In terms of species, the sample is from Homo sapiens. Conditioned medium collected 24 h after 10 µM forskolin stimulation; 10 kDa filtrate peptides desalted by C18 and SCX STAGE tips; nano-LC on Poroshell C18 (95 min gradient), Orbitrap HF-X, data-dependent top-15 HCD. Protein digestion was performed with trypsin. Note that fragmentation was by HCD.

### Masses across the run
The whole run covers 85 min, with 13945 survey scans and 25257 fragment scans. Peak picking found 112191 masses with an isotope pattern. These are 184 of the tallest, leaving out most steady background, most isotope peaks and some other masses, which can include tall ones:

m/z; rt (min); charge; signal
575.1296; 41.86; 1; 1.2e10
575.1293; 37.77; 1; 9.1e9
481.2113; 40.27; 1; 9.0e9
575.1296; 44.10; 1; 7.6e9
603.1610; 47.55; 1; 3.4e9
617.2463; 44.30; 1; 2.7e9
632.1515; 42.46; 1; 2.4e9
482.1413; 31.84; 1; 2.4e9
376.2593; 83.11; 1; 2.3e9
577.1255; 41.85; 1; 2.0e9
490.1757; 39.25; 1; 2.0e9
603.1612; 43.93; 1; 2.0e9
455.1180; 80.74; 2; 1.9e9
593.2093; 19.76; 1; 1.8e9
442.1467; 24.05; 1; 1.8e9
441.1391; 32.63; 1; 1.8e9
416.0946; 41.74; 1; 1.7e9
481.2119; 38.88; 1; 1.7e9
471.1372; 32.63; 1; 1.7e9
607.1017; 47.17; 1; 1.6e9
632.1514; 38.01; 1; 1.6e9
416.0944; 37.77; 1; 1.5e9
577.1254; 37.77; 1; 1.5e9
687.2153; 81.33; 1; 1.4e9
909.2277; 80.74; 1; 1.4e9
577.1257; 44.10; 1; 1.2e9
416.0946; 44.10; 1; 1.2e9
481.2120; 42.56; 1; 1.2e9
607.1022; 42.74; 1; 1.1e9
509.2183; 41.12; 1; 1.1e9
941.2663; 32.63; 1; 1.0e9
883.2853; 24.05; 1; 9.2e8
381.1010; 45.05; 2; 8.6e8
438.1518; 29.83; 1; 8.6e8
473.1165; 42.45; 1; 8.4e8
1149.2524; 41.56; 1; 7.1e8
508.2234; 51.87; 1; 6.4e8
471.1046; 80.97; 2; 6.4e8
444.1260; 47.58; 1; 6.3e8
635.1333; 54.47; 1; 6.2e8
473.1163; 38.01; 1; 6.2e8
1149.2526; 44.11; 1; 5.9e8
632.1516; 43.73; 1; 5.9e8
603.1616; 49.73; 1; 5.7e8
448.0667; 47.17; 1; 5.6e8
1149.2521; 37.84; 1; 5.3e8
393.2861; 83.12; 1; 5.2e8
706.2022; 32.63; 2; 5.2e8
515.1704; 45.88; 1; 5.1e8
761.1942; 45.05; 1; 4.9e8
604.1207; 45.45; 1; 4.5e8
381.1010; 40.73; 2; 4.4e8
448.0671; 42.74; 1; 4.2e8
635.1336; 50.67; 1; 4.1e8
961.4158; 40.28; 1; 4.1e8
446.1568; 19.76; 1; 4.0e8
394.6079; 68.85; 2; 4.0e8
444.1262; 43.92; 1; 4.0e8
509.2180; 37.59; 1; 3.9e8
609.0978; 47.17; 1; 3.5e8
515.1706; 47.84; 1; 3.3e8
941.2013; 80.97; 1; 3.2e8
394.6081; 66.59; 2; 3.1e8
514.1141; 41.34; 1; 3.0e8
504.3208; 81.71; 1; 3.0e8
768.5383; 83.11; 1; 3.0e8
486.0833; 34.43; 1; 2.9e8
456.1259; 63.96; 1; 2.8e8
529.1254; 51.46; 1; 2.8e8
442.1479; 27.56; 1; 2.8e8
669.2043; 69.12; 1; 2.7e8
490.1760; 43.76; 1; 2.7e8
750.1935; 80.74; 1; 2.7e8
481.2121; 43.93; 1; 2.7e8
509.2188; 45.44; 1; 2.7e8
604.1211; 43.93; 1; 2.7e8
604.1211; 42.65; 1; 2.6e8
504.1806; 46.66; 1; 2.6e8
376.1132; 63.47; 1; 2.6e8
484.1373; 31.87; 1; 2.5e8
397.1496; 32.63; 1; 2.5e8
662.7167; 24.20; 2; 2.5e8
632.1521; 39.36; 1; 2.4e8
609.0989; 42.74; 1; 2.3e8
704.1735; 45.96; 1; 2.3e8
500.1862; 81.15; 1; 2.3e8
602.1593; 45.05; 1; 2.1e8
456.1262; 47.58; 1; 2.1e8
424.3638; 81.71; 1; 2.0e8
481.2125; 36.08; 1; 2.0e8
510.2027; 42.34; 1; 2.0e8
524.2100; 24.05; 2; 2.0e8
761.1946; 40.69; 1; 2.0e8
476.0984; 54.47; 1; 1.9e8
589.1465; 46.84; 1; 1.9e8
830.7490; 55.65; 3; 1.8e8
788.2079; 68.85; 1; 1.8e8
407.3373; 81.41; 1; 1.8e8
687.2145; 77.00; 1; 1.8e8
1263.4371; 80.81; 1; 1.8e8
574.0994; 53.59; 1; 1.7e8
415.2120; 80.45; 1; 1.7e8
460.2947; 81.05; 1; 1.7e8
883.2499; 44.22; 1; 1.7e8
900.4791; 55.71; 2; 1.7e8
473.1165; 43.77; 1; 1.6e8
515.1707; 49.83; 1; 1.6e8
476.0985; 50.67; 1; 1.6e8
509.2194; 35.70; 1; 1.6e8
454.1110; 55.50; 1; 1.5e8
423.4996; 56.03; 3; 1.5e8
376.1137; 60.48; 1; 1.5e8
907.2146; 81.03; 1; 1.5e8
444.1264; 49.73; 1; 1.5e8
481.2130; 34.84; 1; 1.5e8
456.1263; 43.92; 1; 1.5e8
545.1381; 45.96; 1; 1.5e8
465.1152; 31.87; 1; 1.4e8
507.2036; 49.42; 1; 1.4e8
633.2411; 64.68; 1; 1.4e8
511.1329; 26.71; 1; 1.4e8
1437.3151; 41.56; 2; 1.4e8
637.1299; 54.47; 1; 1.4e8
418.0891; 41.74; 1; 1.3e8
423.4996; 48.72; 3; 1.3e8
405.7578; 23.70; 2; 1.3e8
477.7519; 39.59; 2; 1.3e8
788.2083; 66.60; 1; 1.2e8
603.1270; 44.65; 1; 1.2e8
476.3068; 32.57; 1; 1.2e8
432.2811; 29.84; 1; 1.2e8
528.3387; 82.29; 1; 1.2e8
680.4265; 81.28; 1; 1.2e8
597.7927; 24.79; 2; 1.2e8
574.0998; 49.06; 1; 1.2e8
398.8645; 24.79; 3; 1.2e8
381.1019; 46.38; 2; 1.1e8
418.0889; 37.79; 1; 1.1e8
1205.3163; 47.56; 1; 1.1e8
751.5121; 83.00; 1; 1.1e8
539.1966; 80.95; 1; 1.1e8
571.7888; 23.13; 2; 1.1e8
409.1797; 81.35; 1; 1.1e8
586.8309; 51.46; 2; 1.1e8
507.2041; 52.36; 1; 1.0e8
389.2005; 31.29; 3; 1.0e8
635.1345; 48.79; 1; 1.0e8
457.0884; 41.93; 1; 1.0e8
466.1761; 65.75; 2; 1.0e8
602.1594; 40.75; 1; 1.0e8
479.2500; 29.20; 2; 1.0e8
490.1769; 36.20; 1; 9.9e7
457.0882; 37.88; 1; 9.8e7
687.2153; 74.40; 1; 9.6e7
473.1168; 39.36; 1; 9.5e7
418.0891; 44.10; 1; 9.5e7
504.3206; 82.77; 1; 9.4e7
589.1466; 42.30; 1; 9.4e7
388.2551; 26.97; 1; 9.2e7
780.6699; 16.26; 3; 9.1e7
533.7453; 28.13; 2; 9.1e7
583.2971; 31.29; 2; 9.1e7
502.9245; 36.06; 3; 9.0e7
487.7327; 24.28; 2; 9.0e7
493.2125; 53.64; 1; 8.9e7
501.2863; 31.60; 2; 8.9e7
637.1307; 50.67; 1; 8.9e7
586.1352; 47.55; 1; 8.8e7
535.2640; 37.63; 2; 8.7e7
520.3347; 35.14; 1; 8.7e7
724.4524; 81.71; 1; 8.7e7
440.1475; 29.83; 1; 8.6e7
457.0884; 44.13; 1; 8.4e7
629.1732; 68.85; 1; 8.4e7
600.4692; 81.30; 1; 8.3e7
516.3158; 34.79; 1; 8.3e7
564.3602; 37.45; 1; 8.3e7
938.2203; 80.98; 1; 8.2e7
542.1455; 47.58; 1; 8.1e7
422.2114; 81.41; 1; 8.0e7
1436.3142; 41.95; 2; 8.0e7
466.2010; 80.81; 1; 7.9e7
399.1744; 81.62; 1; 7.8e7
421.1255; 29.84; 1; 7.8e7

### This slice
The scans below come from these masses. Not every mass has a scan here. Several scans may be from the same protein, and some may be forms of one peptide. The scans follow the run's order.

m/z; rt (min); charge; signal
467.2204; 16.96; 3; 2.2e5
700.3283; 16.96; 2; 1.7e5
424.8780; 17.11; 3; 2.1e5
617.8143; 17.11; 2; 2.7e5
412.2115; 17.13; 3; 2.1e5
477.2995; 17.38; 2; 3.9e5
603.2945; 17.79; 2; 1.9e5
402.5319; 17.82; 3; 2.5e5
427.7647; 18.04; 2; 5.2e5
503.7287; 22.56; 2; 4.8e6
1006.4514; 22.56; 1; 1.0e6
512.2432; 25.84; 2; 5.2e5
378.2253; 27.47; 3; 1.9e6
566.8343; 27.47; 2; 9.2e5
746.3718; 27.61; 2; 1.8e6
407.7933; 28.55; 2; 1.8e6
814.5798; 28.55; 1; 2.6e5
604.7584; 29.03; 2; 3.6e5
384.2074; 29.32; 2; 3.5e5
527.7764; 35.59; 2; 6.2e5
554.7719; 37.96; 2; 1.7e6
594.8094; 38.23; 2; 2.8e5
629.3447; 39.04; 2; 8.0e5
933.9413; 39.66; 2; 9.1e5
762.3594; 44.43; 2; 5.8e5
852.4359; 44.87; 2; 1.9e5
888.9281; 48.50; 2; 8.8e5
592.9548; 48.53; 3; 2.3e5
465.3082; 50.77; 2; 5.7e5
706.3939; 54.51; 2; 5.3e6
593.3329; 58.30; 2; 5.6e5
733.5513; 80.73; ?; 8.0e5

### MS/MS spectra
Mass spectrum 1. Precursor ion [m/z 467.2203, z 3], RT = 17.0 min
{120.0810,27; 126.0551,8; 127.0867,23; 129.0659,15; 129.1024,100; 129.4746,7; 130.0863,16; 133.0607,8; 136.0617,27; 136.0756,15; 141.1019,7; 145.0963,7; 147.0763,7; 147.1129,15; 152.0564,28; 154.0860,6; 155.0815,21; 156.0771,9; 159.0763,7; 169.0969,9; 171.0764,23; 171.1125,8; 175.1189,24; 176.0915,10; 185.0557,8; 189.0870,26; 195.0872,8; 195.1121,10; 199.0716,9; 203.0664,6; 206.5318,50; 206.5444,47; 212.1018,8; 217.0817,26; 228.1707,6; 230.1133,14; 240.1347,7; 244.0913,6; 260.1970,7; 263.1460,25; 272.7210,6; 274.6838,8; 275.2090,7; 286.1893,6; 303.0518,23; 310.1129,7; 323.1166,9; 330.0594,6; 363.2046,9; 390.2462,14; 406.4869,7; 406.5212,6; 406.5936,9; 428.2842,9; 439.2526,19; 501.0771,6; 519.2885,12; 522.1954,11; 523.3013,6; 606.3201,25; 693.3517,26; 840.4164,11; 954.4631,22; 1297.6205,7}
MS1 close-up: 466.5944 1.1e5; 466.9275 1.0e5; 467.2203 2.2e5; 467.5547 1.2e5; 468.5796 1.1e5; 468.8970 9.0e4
Top candidate: TDTQNFSSESKR
Assignment confidence: confident
Next best: nothing close
Source protein: Insulin-like growth factor-binding protein 3 (IGFBP3, P17936)
Peaks accounted for:
120.08 → imm F
175.12 → y1
189.09 → a2
199.07 → b2-H2O
217.08 → b2
286.19 → y2-NH3
390.25 → y3
519.29 → y4
606.32 → y5
693.35 → y6
840.42 → y7
954.46 → y8

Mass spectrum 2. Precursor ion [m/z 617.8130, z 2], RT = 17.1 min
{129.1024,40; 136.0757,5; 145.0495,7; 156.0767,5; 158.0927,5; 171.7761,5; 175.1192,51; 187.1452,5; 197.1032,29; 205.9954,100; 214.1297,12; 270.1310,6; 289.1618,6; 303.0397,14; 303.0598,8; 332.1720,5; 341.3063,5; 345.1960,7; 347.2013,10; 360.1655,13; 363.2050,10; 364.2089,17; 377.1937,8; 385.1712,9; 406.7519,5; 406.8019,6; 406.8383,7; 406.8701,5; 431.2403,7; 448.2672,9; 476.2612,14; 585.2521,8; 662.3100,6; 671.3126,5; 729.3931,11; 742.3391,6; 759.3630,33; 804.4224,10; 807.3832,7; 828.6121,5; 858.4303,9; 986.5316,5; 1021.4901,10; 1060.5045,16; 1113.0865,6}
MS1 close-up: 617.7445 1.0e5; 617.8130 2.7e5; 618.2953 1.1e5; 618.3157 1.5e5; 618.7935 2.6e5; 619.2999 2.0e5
Top candidate: GRYVPPSSTDR
Assignment confidence: confident
Next best: nothing close
Source protein: Mucin-1 (MUC1, P15941)
Peaks accounted for:
136.08 → imm Y
158.09 → y1-NH3
175.12 → y1
197.10 → b2-NH3
214.13 → b2
360.17 → b3-NH3
377.19 → b3
448.27 → a4
476.26 → b4
585.25 → int(PPSSTD)
662.31 → y6
742.34 → y7-NH3
759.36 → y7
858.43 → y8
1021.49 → y9
1060.50 → b10

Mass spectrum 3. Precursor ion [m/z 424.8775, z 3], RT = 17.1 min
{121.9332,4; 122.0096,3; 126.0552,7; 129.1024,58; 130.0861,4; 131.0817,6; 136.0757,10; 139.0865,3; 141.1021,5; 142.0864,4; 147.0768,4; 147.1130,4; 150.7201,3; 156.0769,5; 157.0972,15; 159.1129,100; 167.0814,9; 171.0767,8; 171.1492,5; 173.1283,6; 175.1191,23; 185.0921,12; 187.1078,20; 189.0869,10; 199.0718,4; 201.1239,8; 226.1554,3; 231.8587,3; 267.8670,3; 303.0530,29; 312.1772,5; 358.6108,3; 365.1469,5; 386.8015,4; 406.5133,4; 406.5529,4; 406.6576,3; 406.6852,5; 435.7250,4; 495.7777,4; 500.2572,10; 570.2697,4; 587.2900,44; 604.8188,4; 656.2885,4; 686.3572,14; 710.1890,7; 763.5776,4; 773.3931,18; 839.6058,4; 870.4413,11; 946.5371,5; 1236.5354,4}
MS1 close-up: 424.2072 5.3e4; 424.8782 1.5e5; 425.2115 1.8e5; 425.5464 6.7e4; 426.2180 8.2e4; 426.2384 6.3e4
Top candidate: SVESPSVSSTHR
Assignment confidence: confident
Next best: nothing close
Source protein: Insulin-like growth factor-binding protein 3 (IGFBP3, P17936)
Peaks accounted for:
157.10 → int(SP-CO)
159.11 → a2
167.08 → int(SP-H2O)
171.08 → int(ST-H2O)
175.12 → y1
185.09 → int(SP)
187.11 → b2
189.09 → int(ST)
312.18 → y2
435.73 → y8++
500.26 → y4
587.29 → y5
686.36 → y6
773.39 → y7
870.44 → y8

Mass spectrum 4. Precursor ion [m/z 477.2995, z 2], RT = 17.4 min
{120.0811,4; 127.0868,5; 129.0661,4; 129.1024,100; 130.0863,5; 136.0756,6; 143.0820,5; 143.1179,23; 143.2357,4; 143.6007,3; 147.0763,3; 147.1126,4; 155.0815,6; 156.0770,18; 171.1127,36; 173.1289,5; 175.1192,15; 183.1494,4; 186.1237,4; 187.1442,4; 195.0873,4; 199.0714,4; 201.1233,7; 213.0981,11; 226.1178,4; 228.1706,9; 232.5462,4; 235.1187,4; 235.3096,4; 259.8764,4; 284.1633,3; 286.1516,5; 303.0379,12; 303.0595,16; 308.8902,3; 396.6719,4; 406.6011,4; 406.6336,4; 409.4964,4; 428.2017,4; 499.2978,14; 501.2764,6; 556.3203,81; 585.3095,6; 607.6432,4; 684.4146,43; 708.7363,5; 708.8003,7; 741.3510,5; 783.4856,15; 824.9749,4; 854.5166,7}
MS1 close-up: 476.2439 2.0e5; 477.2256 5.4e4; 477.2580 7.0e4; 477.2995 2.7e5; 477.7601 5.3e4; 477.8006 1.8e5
Top candidate: VAVKGPVQR
Assignment confidence: confident
Next best: nothing close
Source protein: C-C motif chemokine 24 (CCL24, O00175)
Peaks accounted for:
127.09 → int(GP-CO)
143.12 → a2
155.08 → int(GP)
171.11 → b2
175.12 → y1
186.12 → int(KG)
228.17 → int(VK)
286.15 → y2-NH3
499.30 → y4
556.32 → y5
684.41 → y6
783.49 → y7
854.52 → y8

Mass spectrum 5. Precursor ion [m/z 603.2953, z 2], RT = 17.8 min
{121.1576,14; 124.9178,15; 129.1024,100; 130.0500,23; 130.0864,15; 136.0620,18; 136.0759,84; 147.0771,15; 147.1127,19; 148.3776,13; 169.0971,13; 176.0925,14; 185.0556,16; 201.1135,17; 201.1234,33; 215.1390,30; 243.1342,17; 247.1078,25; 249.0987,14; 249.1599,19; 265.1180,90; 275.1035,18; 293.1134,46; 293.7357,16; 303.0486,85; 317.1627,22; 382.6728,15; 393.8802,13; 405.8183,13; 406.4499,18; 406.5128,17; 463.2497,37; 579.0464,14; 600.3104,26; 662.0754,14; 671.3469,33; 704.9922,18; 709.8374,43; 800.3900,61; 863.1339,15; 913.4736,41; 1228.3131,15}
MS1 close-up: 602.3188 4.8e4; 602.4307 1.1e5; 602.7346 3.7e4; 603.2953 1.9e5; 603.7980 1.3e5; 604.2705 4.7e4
Top candidate: EYIEAHGTGTK
Assignment confidence: confident
Next best: nothing close
Source protein: Fatty acid synthase (FASN, P49327)
Peaks accounted for:
129.10 → y1-H2O
130.09 → y1-NH3
136.08 → imm Y
147.11 → y1
265.12 → a2
275.10 → b2-H2O
293.11 → b2
463.25 → y5
600.31 → y6
671.35 → y7
800.39 → y8
913.47 → y9

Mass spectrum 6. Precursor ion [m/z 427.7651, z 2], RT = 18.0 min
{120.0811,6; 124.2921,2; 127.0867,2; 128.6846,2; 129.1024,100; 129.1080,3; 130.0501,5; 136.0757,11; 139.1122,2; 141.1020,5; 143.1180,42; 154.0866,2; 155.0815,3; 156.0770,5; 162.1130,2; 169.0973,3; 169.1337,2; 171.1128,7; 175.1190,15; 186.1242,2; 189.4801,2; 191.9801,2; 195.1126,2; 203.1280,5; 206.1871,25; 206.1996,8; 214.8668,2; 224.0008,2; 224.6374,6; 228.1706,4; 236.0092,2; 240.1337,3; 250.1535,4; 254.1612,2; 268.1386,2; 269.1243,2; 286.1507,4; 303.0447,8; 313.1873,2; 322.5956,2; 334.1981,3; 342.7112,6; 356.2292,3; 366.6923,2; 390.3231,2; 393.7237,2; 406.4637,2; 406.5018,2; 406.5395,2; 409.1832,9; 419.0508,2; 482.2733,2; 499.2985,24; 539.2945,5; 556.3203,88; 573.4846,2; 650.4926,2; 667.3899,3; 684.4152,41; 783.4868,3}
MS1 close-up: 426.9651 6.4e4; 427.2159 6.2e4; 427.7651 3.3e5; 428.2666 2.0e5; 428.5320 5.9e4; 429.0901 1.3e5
Relative to scan 4, this peptide measures about 99.07 Da lighter. The peaks in common include that scan's y1, y4, y5, y6 and y7.
Top candidate: AVKGPVQR
Assignment confidence: confident
Next best: nothing close
Source protein: C-C motif chemokine 24 (CCL24, O00175)
Peaks accounted for:
127.09 → int(GP-CO)
143.12 → a2
155.08 → int(GP)
171.11 → b2
175.12 → y1
186.12 → int(KG)
228.17 → int(VK)
250.15 → y4++
286.15 → y2-NH3
334.20 → y6-NH3++
342.71 → y6++
356.23 → b4
482.27 → y4-NH3
499.30 → y4
539.29 → y5-NH3
556.32 → y5
667.39 → y6-NH3
684.42 → y6
783.49 → y7

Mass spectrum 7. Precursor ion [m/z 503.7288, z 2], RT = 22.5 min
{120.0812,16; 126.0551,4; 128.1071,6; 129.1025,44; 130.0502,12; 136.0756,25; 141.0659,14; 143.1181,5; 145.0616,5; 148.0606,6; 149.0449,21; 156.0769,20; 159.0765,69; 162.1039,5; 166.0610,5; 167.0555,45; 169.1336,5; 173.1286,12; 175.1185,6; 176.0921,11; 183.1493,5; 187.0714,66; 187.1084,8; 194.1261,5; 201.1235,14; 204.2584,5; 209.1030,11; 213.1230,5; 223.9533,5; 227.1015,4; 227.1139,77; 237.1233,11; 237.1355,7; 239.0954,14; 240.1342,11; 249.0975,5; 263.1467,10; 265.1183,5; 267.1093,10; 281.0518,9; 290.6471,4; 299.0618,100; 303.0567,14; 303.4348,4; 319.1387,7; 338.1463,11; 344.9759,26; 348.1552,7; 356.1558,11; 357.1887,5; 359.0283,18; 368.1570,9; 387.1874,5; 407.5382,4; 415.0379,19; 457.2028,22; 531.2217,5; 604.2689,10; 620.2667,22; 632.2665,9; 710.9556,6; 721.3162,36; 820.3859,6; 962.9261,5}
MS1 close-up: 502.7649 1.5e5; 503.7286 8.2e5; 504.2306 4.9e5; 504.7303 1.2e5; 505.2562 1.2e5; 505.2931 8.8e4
Top candidate: DAVTYTEHA
Assignment confidence: confident
Next best: nothing close
Source protein: Histone H4 (H4C1, P62805)
Peaks accounted for:
136.08 → imm Y
159.08 → a2
187.07 → b2
209.10 → y2-H2O
227.11 → y2
338.15 → y3-H2O
356.16 → y3
368.16 → int(TEH)
387.19 → b4
457.20 → y4
531.22 → int(YTEH)
620.27 → y5
721.32 → y6
820.39 → y7

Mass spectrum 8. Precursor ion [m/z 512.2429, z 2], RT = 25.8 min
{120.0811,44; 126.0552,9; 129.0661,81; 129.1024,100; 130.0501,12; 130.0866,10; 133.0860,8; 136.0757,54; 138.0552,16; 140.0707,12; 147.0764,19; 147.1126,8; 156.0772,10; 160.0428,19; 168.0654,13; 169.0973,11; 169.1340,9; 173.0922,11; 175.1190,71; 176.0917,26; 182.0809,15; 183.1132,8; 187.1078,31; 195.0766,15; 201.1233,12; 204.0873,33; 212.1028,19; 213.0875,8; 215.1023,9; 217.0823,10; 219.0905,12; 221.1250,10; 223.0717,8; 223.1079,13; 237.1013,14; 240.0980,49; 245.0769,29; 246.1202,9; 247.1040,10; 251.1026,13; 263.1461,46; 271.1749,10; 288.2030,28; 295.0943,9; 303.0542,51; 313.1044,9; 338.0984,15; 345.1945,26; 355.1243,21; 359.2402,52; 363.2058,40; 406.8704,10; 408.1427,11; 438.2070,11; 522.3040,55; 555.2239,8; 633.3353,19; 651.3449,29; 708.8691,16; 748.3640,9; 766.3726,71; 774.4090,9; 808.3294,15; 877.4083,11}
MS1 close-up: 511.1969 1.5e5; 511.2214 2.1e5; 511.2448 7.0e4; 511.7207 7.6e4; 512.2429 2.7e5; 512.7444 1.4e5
Top candidate: EQDEYALR
Assignment confidence: confident
Next best: nothing close
Source protein: Trifunctional enzyme subunit beta, mitochondrial (HADHB, P55084)
Peaks accounted for:
136.08 → imm Y
175.12 → y1
240.10 → b2-H2O
271.17 → y2-NH3
288.20 → y2
355.12 → b3-H2O
359.24 → y3
408.14 → int(DEY)
522.30 → y4
633.34 → y5-H2O
651.34 → y5
748.36 → y6-H2O
766.37 → y6
877.41 → y7-NH3

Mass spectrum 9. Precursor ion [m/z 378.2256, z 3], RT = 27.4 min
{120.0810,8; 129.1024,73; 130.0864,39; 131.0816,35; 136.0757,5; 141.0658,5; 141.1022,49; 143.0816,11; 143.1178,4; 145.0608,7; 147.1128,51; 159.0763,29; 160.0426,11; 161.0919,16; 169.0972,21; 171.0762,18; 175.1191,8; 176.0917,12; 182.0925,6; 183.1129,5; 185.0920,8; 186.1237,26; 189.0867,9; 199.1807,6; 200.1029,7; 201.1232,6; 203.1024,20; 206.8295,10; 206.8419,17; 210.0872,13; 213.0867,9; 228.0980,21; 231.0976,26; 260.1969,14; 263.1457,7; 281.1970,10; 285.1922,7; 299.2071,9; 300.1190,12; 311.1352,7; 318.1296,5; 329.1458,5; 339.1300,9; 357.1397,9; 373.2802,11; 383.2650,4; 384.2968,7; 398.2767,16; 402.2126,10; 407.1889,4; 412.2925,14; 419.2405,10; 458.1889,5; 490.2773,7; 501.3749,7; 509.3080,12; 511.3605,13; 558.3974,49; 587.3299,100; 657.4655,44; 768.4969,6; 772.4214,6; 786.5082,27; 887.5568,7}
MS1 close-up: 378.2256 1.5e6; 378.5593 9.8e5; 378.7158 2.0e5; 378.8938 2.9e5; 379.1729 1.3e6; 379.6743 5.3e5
Top candidate: TGSTEVGKLIK
Assignment confidence: confident
Next best: nothing close
Source protein: Aldehyde dehydrogenase 1A1 (ALDH1A1, P00352)
Peaks accounted for:
129.10 → y1-H2O
130.09 → y1-NH3
131.08 → a2
141.07 → b2-H2O
147.11 → y1
159.08 → b2
228.10 → b3-H2O
260.20 → y2
285.19 → int(VGK)
299.21 → int(GKL)
300.12 → int(STE-H2O)
318.13 → int(STE)
329.15 → b4-H2O
373.28 → y3
398.28 → int(VGKL)
412.29 → int(GKLI)
458.19 → b5-H2O
501.37 → y4
558.40 → y5
657.47 → y6
768.50 → y7-H2O
786.51 → y7
887.56 → y8

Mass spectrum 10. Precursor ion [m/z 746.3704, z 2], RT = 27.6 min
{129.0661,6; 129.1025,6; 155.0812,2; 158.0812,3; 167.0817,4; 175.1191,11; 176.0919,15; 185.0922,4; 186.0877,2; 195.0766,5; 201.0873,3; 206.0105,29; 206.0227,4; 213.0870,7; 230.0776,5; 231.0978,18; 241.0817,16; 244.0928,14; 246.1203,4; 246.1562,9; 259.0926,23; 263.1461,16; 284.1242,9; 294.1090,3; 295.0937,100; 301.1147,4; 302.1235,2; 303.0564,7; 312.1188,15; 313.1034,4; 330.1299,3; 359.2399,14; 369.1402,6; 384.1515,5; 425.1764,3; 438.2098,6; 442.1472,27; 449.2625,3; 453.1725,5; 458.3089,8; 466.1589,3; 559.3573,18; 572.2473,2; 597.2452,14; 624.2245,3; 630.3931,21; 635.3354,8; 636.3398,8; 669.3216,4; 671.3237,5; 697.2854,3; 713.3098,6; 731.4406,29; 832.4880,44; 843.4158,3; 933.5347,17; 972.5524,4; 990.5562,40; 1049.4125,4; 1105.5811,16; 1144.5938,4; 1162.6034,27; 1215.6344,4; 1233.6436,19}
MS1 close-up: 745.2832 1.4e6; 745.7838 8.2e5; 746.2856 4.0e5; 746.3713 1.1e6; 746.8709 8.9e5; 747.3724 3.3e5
Top candidate: EEAGDGTTTATVLAR
Assignment confidence: confident
Next best: nothing close
Source protein: 60 kDa heat shock protein, mitochondrial (HSPD1, P10809)
Peaks accounted for:
129.07 → int(AG)
175.12 → y1
201.09 → int(EA)
230.08 → int(GDG)
231.10 → a2
241.08 → b2-H2O
244.09 → int(AGD)
246.16 → y2
259.09 → b2
301.11 → int(AGDG)
312.12 → b3-H2O
330.13 → b3
359.24 → y3
369.14 → b4-H2O
458.31 → y4
559.36 → y5
630.39 → y6
731.44 → y7
832.49 → y8
933.53 → y9
972.55 → y10-H2O
990.56 → y10
1105.58 → y11
1144.59 → y12-H2O
1162.60 → y12
1215.63 → y13-H2O
1233.64 → y13

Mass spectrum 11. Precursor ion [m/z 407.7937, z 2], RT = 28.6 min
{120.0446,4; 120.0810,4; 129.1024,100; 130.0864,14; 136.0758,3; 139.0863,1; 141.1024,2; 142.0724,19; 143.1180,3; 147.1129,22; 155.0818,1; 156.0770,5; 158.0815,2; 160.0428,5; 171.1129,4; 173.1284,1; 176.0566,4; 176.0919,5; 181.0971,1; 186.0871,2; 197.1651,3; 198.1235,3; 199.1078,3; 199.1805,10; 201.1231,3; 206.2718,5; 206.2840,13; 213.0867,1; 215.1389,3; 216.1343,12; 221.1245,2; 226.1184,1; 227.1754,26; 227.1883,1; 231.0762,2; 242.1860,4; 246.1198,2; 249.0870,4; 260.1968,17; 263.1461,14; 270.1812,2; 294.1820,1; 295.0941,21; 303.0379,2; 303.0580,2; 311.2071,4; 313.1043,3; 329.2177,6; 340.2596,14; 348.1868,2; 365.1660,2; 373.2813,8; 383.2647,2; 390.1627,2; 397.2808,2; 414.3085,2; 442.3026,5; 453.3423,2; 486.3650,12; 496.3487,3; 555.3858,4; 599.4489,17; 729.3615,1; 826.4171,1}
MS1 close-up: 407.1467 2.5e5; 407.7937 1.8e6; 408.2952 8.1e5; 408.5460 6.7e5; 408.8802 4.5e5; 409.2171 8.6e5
Top candidate: SKIIIIK
Assignment confidence: confident
Next best: nothing close
Source protein: Insulin-like growth factor-binding protein 3 (IGFBP3, P17936) (or a close relative)
Peaks accounted for:
129.10 → y1-H2O
130.09 → y1-NH3
147.11 → y1
198.12 → b2-H2O
199.11 → b2-NH3
216.13 → b2
242.19 → y2-H2O
260.20 → y2
311.21 → b3-H2O
329.22 → b3
340.26 → int(III)
373.28 → y3
414.31 → a4
442.30 → b4
453.34 → int(IIII)
486.37 → y4
555.39 → b5
599.45 → y5

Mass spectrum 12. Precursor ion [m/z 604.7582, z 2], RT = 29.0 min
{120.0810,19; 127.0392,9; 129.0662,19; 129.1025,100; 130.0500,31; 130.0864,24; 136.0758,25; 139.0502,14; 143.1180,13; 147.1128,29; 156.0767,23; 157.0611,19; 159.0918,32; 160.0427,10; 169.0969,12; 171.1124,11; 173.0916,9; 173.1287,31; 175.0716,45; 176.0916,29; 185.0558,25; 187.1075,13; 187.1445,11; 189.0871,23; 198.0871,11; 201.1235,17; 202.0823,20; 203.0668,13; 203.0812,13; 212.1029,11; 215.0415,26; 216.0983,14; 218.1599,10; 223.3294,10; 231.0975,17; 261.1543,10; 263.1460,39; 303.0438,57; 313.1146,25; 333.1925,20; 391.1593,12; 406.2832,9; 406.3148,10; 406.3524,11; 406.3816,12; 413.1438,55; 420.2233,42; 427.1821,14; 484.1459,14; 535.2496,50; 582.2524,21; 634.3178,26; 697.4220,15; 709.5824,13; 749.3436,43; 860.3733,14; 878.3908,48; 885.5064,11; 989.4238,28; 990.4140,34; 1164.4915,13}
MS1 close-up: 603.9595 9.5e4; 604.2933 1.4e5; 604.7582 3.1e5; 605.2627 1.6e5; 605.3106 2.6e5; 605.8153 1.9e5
Top candidate: DSQEDVDSWK
Assignment confidence: confident
Next best: nothing close
Source protein: Dynamin-2 (DNM2, P50570) (or a close relative)
Peaks accounted for:
129.10 → y1-H2O
130.09 → y1-NH3
147.11 → y1
159.09 → imm W
175.07 → a2
185.06 → b2-H2O
203.07 → b2
313.11 → b3-H2O
333.19 → y2
420.22 → y3
535.25 → y4
634.32 → y5
749.34 → y6
860.37 → y7-H2O
878.39 → y7
989.42 → y8-NH3

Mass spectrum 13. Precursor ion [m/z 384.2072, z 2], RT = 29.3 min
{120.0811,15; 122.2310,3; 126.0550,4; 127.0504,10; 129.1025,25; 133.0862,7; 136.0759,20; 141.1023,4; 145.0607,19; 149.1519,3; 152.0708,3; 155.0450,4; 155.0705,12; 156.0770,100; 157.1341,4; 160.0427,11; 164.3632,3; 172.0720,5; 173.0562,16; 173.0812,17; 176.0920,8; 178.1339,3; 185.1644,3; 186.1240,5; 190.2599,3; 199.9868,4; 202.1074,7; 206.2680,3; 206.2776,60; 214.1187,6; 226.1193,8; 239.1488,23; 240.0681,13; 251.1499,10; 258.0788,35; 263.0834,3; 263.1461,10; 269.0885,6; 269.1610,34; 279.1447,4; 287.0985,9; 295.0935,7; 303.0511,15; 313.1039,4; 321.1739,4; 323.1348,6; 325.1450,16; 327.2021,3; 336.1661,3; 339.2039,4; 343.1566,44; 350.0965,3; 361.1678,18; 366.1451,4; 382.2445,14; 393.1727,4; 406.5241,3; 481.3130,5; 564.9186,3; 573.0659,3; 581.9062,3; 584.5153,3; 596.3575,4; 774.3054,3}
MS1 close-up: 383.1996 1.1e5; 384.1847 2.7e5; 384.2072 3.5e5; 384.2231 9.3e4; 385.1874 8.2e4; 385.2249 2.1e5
Top candidate: DGNVLLH
Assignment confidence: fairly confident
Next best: nothing close
Source protein: T-complex protein 1 subunit zeta (CCT6A, P40227)
Peaks accounted for:
145.06 → a2
155.05 → b2-H2O
156.08 → y1
173.06 → b2
251.15 → y2-H2O
269.09 → b3-H2O
269.16 → y2
287.10 → b3
327.20 → int(NVL)
382.24 → y3
481.31 → y4

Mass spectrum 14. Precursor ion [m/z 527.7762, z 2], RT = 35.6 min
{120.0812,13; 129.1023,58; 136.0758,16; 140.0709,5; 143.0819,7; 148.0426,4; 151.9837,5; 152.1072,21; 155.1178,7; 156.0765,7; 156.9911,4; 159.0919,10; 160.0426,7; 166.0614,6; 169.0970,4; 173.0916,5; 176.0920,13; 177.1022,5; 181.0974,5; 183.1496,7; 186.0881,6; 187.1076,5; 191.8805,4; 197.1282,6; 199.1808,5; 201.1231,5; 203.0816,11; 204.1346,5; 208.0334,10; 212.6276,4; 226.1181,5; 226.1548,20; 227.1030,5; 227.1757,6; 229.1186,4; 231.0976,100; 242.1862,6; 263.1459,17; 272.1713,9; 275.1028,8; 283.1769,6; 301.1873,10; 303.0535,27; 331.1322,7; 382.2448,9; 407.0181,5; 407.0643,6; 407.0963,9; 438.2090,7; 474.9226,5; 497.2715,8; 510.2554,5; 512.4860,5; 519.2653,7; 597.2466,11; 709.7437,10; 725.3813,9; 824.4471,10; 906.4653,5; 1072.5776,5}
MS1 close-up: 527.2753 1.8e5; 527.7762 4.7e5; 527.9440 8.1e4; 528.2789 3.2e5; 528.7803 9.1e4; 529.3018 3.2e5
Top candidate: GPKVDIDVPD
Assignment confidence: confident
Next best: nothing close
Source protein: Neuroblast differentiation-associated protein AHNAK (AHNAK, Q09666)
Peaks accounted for:
231.10 → y2
283.18 → b3
382.24 → b4
497.27 → b5
519.27 → p-NH3++
725.38 → b7
824.45 → b8

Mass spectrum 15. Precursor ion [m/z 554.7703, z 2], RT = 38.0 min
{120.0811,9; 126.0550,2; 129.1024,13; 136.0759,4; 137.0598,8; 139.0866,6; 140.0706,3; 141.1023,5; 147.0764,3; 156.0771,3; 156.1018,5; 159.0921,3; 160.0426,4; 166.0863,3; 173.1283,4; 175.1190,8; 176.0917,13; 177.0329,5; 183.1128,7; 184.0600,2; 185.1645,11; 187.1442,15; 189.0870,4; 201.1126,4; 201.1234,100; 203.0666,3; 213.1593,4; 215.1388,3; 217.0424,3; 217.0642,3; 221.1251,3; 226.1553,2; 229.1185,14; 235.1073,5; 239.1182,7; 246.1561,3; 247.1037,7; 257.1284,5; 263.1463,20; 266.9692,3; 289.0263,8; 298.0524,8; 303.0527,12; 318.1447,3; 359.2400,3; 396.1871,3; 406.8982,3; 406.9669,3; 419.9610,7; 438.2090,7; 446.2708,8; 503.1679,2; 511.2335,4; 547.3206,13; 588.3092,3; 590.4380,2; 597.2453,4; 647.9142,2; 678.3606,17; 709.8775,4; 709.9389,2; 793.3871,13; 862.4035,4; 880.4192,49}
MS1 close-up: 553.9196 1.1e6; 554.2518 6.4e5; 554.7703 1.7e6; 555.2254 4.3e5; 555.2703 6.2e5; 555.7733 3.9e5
Top candidate: DISDMTSIAR
Assignment confidence: confident
Next best: nothing close
Source protein: Beta-1,3-galactosyl-O-glycosyl-glycoprotein beta-1,6-N-acetylglucosaminyltransferase 3 (GCNT3, O95395)
Peaks accounted for:
175.12 → y1
189.09 → int(TS)
201.12 → a2
203.07 → int(SD)
229.12 → b2
246.16 → y2
359.24 → y3
446.27 → y4
547.32 → y5
678.36 → y6
793.39 → y7
862.40 → y8-H2O
880.42 → y8

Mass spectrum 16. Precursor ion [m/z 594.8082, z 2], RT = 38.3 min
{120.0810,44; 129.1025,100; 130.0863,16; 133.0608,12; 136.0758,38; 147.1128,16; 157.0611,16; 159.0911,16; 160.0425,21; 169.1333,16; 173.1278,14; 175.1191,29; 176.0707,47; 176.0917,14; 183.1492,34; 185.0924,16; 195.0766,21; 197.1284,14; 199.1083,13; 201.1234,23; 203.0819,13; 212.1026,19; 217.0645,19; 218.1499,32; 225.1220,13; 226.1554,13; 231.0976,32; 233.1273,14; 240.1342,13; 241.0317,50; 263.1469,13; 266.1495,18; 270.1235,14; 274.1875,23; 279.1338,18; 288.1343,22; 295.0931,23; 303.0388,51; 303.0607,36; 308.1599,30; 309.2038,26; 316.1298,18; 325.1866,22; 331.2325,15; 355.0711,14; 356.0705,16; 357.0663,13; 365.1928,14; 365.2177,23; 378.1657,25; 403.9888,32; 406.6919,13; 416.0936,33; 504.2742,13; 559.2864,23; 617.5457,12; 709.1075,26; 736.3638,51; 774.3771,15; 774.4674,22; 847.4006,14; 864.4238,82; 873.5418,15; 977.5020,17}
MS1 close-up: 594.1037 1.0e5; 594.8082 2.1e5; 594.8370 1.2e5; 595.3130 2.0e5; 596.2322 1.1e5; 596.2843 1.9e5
Top candidate: NPIQTMTEVR
Assignment confidence: confident
Next best: nothing close
Source protein: T-complex protein 1 subunit epsilon (CCT5, P48643)
Peaks accounted for:
175.12 → y1
195.08 → b2-NH3
212.10 → b2
274.19 → y2
308.16 → b3-NH3
325.19 → b3
504.27 → y4
736.36 → y6
847.40 → y7-NH3
864.42 → y7
977.50 → y8

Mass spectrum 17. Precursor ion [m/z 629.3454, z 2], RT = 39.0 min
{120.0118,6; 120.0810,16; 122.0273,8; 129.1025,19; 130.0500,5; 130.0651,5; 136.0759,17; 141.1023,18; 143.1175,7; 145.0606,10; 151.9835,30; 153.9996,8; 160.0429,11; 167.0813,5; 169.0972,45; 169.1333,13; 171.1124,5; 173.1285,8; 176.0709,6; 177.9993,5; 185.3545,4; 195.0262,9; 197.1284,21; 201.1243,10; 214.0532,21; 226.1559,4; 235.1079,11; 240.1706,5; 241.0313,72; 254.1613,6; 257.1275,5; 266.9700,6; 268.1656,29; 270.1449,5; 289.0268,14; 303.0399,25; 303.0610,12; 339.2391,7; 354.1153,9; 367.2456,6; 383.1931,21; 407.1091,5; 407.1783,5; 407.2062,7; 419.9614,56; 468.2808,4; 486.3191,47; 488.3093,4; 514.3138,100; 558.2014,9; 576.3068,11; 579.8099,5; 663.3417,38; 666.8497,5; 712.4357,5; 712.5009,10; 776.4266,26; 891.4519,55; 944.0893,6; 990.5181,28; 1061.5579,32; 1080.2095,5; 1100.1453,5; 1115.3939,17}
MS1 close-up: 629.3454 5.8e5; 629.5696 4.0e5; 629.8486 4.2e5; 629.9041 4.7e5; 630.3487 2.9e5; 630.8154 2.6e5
Top candidate: VPAVDISSSLGGR
Assignment confidence: confident
Next best: nothing close
Source protein: Neuroblast differentiation-associated protein AHNAK (AHNAK, Q09666)
Peaks accounted for:
169.13 → a2
197.13 → b2
240.17 → a3
268.17 → b3
383.19 → int(PAVD)
576.31 → y6
579.81 → y12++
663.34 → y7
776.43 → y8
891.45 → y9
990.52 → y10
1061.56 → y11

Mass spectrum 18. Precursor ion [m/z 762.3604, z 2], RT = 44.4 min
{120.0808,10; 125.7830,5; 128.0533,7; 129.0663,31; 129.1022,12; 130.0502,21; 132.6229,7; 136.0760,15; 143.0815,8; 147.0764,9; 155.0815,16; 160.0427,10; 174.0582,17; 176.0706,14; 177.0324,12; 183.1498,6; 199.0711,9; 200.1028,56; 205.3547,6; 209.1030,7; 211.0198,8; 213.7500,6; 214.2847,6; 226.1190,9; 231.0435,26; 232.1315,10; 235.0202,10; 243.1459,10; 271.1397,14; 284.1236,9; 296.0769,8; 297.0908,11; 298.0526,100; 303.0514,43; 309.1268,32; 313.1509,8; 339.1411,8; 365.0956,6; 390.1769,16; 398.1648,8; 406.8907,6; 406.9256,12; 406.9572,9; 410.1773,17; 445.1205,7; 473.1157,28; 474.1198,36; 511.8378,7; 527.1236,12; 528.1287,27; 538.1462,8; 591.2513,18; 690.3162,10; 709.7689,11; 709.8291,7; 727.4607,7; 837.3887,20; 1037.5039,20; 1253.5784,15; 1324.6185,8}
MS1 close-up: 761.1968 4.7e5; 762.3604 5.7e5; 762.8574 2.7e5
Top candidate: GAAASESLFVSNHAY
Assignment confidence: confident
Next best: nothing close
Source protein: Fructose-bisphosphate aldolase A (ALDOA, P04075)
Peaks accounted for:
120.08 → imm F
129.07 → b2
136.08 → imm Y
200.10 → b3
243.15 → a4
271.14 → b4
339.14 → int(SNH)
390.18 → y3
410.18 → int(SNHA)
591.25 → y5
690.32 → y6
837.39 → y7
1037.50 → y9
1253.58 → y11
1324.62 → y12

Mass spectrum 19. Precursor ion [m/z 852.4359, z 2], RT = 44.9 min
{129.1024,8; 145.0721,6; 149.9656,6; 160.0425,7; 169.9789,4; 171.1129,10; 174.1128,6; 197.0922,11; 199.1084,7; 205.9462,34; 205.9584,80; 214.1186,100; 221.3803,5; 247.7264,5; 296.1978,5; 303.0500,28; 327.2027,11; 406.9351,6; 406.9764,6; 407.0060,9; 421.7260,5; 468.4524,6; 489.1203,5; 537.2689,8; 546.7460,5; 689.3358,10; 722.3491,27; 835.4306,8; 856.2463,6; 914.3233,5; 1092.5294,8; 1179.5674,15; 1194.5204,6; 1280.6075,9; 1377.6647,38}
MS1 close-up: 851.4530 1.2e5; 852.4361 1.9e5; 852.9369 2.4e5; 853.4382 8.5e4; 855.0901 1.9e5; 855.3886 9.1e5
Top candidate: VNIPTSGAEIGGAFGGEK
Assignment confidence: fairly confident
Next best: nothing close
Source protein: Alpha-aminoadipic semialdehyde dehydrogenase (ALDH7A1, P49419)
Peaks accounted for:
129.10 → y1-H2O
171.11 → int(IG)
197.09 → b2-NH3
199.11 → int(PT)
214.12 → b2
327.20 → b3
537.27 → y5
689.34 → y15++
722.35 → y8
835.43 → y9
1092.53 → y12
1179.57 → y13
1280.61 → y14
1377.66 → y15

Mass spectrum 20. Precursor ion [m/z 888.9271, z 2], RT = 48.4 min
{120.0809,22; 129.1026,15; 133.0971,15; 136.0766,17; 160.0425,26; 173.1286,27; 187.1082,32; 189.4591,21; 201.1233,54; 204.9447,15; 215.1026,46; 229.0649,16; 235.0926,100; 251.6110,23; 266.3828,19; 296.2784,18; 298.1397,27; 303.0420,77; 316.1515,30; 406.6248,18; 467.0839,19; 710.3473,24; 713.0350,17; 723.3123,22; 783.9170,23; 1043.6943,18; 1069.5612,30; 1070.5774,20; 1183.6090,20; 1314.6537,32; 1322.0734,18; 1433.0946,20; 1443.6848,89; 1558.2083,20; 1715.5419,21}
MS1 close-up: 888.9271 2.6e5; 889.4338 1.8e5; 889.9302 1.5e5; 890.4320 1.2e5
Top candidate: DVTLENRLQNMEVTD
Assignment confidence: confident
Next best: nothing close
Source protein: Serine--tRNA ligase, cytoplasmic (SARS1, P49591)
Peaks accounted for:
173.13 → int(VT-CO)
187.11 → a2
201.12 → int(VT)
215.10 → b2
235.09 → y2
298.14 → b3-H2O
316.15 → b3
1069.56 → b9
1183.61 → b10
1314.65 → b11
1443.68 → b12

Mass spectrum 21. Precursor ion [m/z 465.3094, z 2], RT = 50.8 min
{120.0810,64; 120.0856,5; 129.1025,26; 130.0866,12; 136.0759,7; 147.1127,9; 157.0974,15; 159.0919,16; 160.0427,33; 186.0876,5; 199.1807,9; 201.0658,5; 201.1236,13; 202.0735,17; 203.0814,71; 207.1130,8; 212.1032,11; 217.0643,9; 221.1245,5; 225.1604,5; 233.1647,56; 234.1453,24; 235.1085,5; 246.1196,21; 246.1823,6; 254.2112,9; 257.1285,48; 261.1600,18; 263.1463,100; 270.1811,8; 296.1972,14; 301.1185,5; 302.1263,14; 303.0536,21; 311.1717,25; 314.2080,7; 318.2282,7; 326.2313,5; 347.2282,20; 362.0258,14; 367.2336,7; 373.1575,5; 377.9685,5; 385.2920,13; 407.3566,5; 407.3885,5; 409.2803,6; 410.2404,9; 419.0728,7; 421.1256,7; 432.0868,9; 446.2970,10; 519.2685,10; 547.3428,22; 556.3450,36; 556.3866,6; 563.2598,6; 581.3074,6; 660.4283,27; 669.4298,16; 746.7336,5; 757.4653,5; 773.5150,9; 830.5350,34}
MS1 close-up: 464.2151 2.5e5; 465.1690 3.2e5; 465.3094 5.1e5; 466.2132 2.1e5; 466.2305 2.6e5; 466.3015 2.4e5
Top candidate: VGLLTVISK
Assignment confidence: fairly confident
Next best: nothing close
Source protein: Prostate stem cell antigen (PSCA, O43653)
Peaks accounted for:
129.10 → a2
130.09 → y1-NH3
147.11 → y1
157.10 → b2
234.15 → y2
270.18 → b3
296.20 → int(LTV-H2O)
314.21 → int(LTV)
347.23 → y3
446.30 → y4
547.34 → y5
660.43 → y6
773.52 → y7
830.54 → y8

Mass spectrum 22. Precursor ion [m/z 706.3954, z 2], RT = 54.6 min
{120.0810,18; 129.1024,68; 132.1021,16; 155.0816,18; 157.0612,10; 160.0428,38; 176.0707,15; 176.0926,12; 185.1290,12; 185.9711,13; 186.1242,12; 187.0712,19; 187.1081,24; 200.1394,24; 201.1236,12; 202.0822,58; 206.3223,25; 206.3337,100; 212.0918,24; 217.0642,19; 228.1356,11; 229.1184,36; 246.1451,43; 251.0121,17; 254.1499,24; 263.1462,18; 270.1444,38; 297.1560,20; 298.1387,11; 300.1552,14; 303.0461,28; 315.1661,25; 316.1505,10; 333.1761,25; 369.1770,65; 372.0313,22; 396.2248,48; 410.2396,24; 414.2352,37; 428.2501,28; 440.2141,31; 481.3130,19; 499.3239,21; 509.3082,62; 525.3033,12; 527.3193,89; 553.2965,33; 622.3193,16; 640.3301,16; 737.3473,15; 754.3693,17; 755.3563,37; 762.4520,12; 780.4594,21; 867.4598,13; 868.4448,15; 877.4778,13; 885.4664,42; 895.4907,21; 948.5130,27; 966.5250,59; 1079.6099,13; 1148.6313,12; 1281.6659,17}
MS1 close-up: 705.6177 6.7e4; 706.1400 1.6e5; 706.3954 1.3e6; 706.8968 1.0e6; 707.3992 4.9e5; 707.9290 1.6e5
Top candidate: EGKVLPGVDALSNI
Assignment confidence: confident
Next best: nothing close
Source protein: Phosphoglycerate kinase 1 (PGK1, P00558)
Peaks accounted for:
132.10 → y1
155.08 → int(PG)
185.13 → int(AL)
186.12 → int(GK)
187.07 → b2
201.12 → int(LS)
202.08 → int(SN)
228.14 → y2-H2O
229.12 → y2-NH3
246.15 → y2
254.15 → int(PGV)
297.16 → b3-H2O
298.14 → b3-NH3
300.16 → int(DAL)
315.17 → b3
316.15 → y3-NH3
333.18 → y3
369.18 → int(PGVD)
396.22 → b4-H2O
414.24 → b4
428.25 → y4-H2O
440.21 → int(PGVDA)
499.32 → a5
509.31 → b5-H2O
527.32 → b5
553.30 → int(PGVDAL)
762.45 → b8-H2O
780.46 → b8
867.46 → y9-H2O
868.44 → y9-NH3
877.48 → b9-H2O
885.47 → y9
895.49 → b9
948.51 → b10-H2O
966.53 → b10
1079.61 → b11
1148.63 → b12-H2O

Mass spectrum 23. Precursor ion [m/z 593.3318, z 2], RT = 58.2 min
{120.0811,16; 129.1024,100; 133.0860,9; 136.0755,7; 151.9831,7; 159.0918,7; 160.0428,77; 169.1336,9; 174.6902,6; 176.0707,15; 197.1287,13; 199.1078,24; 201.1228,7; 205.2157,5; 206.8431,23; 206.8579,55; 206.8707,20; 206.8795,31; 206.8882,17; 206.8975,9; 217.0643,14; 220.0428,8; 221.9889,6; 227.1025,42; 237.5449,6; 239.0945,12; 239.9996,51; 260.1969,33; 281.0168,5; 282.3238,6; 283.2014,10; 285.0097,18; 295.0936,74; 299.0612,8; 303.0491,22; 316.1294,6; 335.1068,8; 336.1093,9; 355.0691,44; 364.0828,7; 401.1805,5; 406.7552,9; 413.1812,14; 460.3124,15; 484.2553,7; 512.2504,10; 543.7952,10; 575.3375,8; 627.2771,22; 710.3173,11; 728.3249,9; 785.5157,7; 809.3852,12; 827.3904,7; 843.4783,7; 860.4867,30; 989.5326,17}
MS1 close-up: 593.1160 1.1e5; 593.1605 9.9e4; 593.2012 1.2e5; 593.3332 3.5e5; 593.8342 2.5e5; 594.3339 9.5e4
Top candidate: VPEWVDTVKL
Assignment confidence: confident
Next best: nothing close
Source protein: Small ribosomal subunit protein eS19 (RPS19, P39019)
Peaks accounted for:
159.09 → imm W
169.13 → a2
197.13 → b2
260.20 → y2
460.31 → y4
484.26 → a4
512.25 → b4
543.80 → y9++
575.34 → y5
809.39 → b7-H2O
827.39 → b7
860.49 → y7
989.53 → y8

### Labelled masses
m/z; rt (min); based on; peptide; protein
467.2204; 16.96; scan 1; TDTQNFSSESKR; IGFBP3
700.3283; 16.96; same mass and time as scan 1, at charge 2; TDTQNFSSESKR; IGFBP3
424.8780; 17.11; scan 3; SVESPSVSSTHR; IGFBP3
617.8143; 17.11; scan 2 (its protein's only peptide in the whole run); GRYVPPSSTDR; MUC1 (rests on one peptide)
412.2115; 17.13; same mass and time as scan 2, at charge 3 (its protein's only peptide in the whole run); GRYVPPSSTDR; MUC1 (rests on one peptide)
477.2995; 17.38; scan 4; VAVKGPVQR; CCL24
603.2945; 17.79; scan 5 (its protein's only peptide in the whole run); EYIEAHGTGTK; FASN (rests on one peptide)
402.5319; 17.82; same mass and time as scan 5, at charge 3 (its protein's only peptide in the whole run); EYIEAHGTGTK; FASN (rests on one peptide)
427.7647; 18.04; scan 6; AVKGPVQR; CCL24
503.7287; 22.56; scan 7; DAVTYTEHA; H4C1
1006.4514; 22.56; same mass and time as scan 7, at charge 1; DAVTYTEHA; H4C1
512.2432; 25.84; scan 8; EQDEYALR; HADHB
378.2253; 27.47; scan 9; TGSTEVGKLIK; ALDH1A1
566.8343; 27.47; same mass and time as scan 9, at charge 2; TGSTEVGKLIK; ALDH1A1
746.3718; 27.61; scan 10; EEAGDGTTTATVLAR; HSPD1
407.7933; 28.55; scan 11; SKIIIIK; IGFBP3 (or a close relative)
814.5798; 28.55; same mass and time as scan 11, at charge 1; SKIIIIK; IGFBP3 (or a close relative)
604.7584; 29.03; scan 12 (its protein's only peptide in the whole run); DSQEDVDSWK; DNM2 (or a close relative) (rests on one peptide)
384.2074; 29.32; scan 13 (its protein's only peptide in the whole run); DGNVLLH; CCT6A (rests on one peptide)
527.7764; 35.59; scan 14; GPKVDIDVPD; AHNAK
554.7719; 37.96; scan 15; DISDMTSIAR; GCNT3
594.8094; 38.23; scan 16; NPIQTMTEVR; CCT5
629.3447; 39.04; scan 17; VPAVDISSSLGGR; AHNAK
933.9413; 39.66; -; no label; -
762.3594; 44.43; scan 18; GAAASESLFVSNHAY; ALDOA
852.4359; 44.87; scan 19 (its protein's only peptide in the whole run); VNIPTSGAEIGGAFGGEK; ALDH7A1 (rests on one peptide)
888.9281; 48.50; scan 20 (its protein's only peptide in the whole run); DVTLENRLQNMEVTD; SARS1 (rests on one peptide)
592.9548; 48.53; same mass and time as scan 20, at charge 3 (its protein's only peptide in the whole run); DVTLENRLQNMEVTD; SARS1 (rests on one peptide)
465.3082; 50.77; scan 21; VGLLTVISK; PSCA
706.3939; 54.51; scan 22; EGKVLPGVDALSNI; PGK1
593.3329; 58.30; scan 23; VPEWVDTVKL; RPS19
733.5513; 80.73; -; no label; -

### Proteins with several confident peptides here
- Scans 1, 3 and 11: 3 peptides of Insulin-like growth factor-binding protein 3 (IGFBP3, P17936). These scans cover residues 148-159, 170-176 and 195-206 of its 291 residues. 1 of the peptides could also come from a close relative.
- Scans 4 and 6: 2 peptides of C-C motif chemokine 24 (CCL24, O00175). These scans cover residues 103-111 of its 119 residues.
- Scans 14 and 17: 2 peptides of Neuroblast differentiation-associated protein AHNAK (AHNAK, Q09666). These scans cover residues 275-287 and 1543-1552 of its 5890 residues.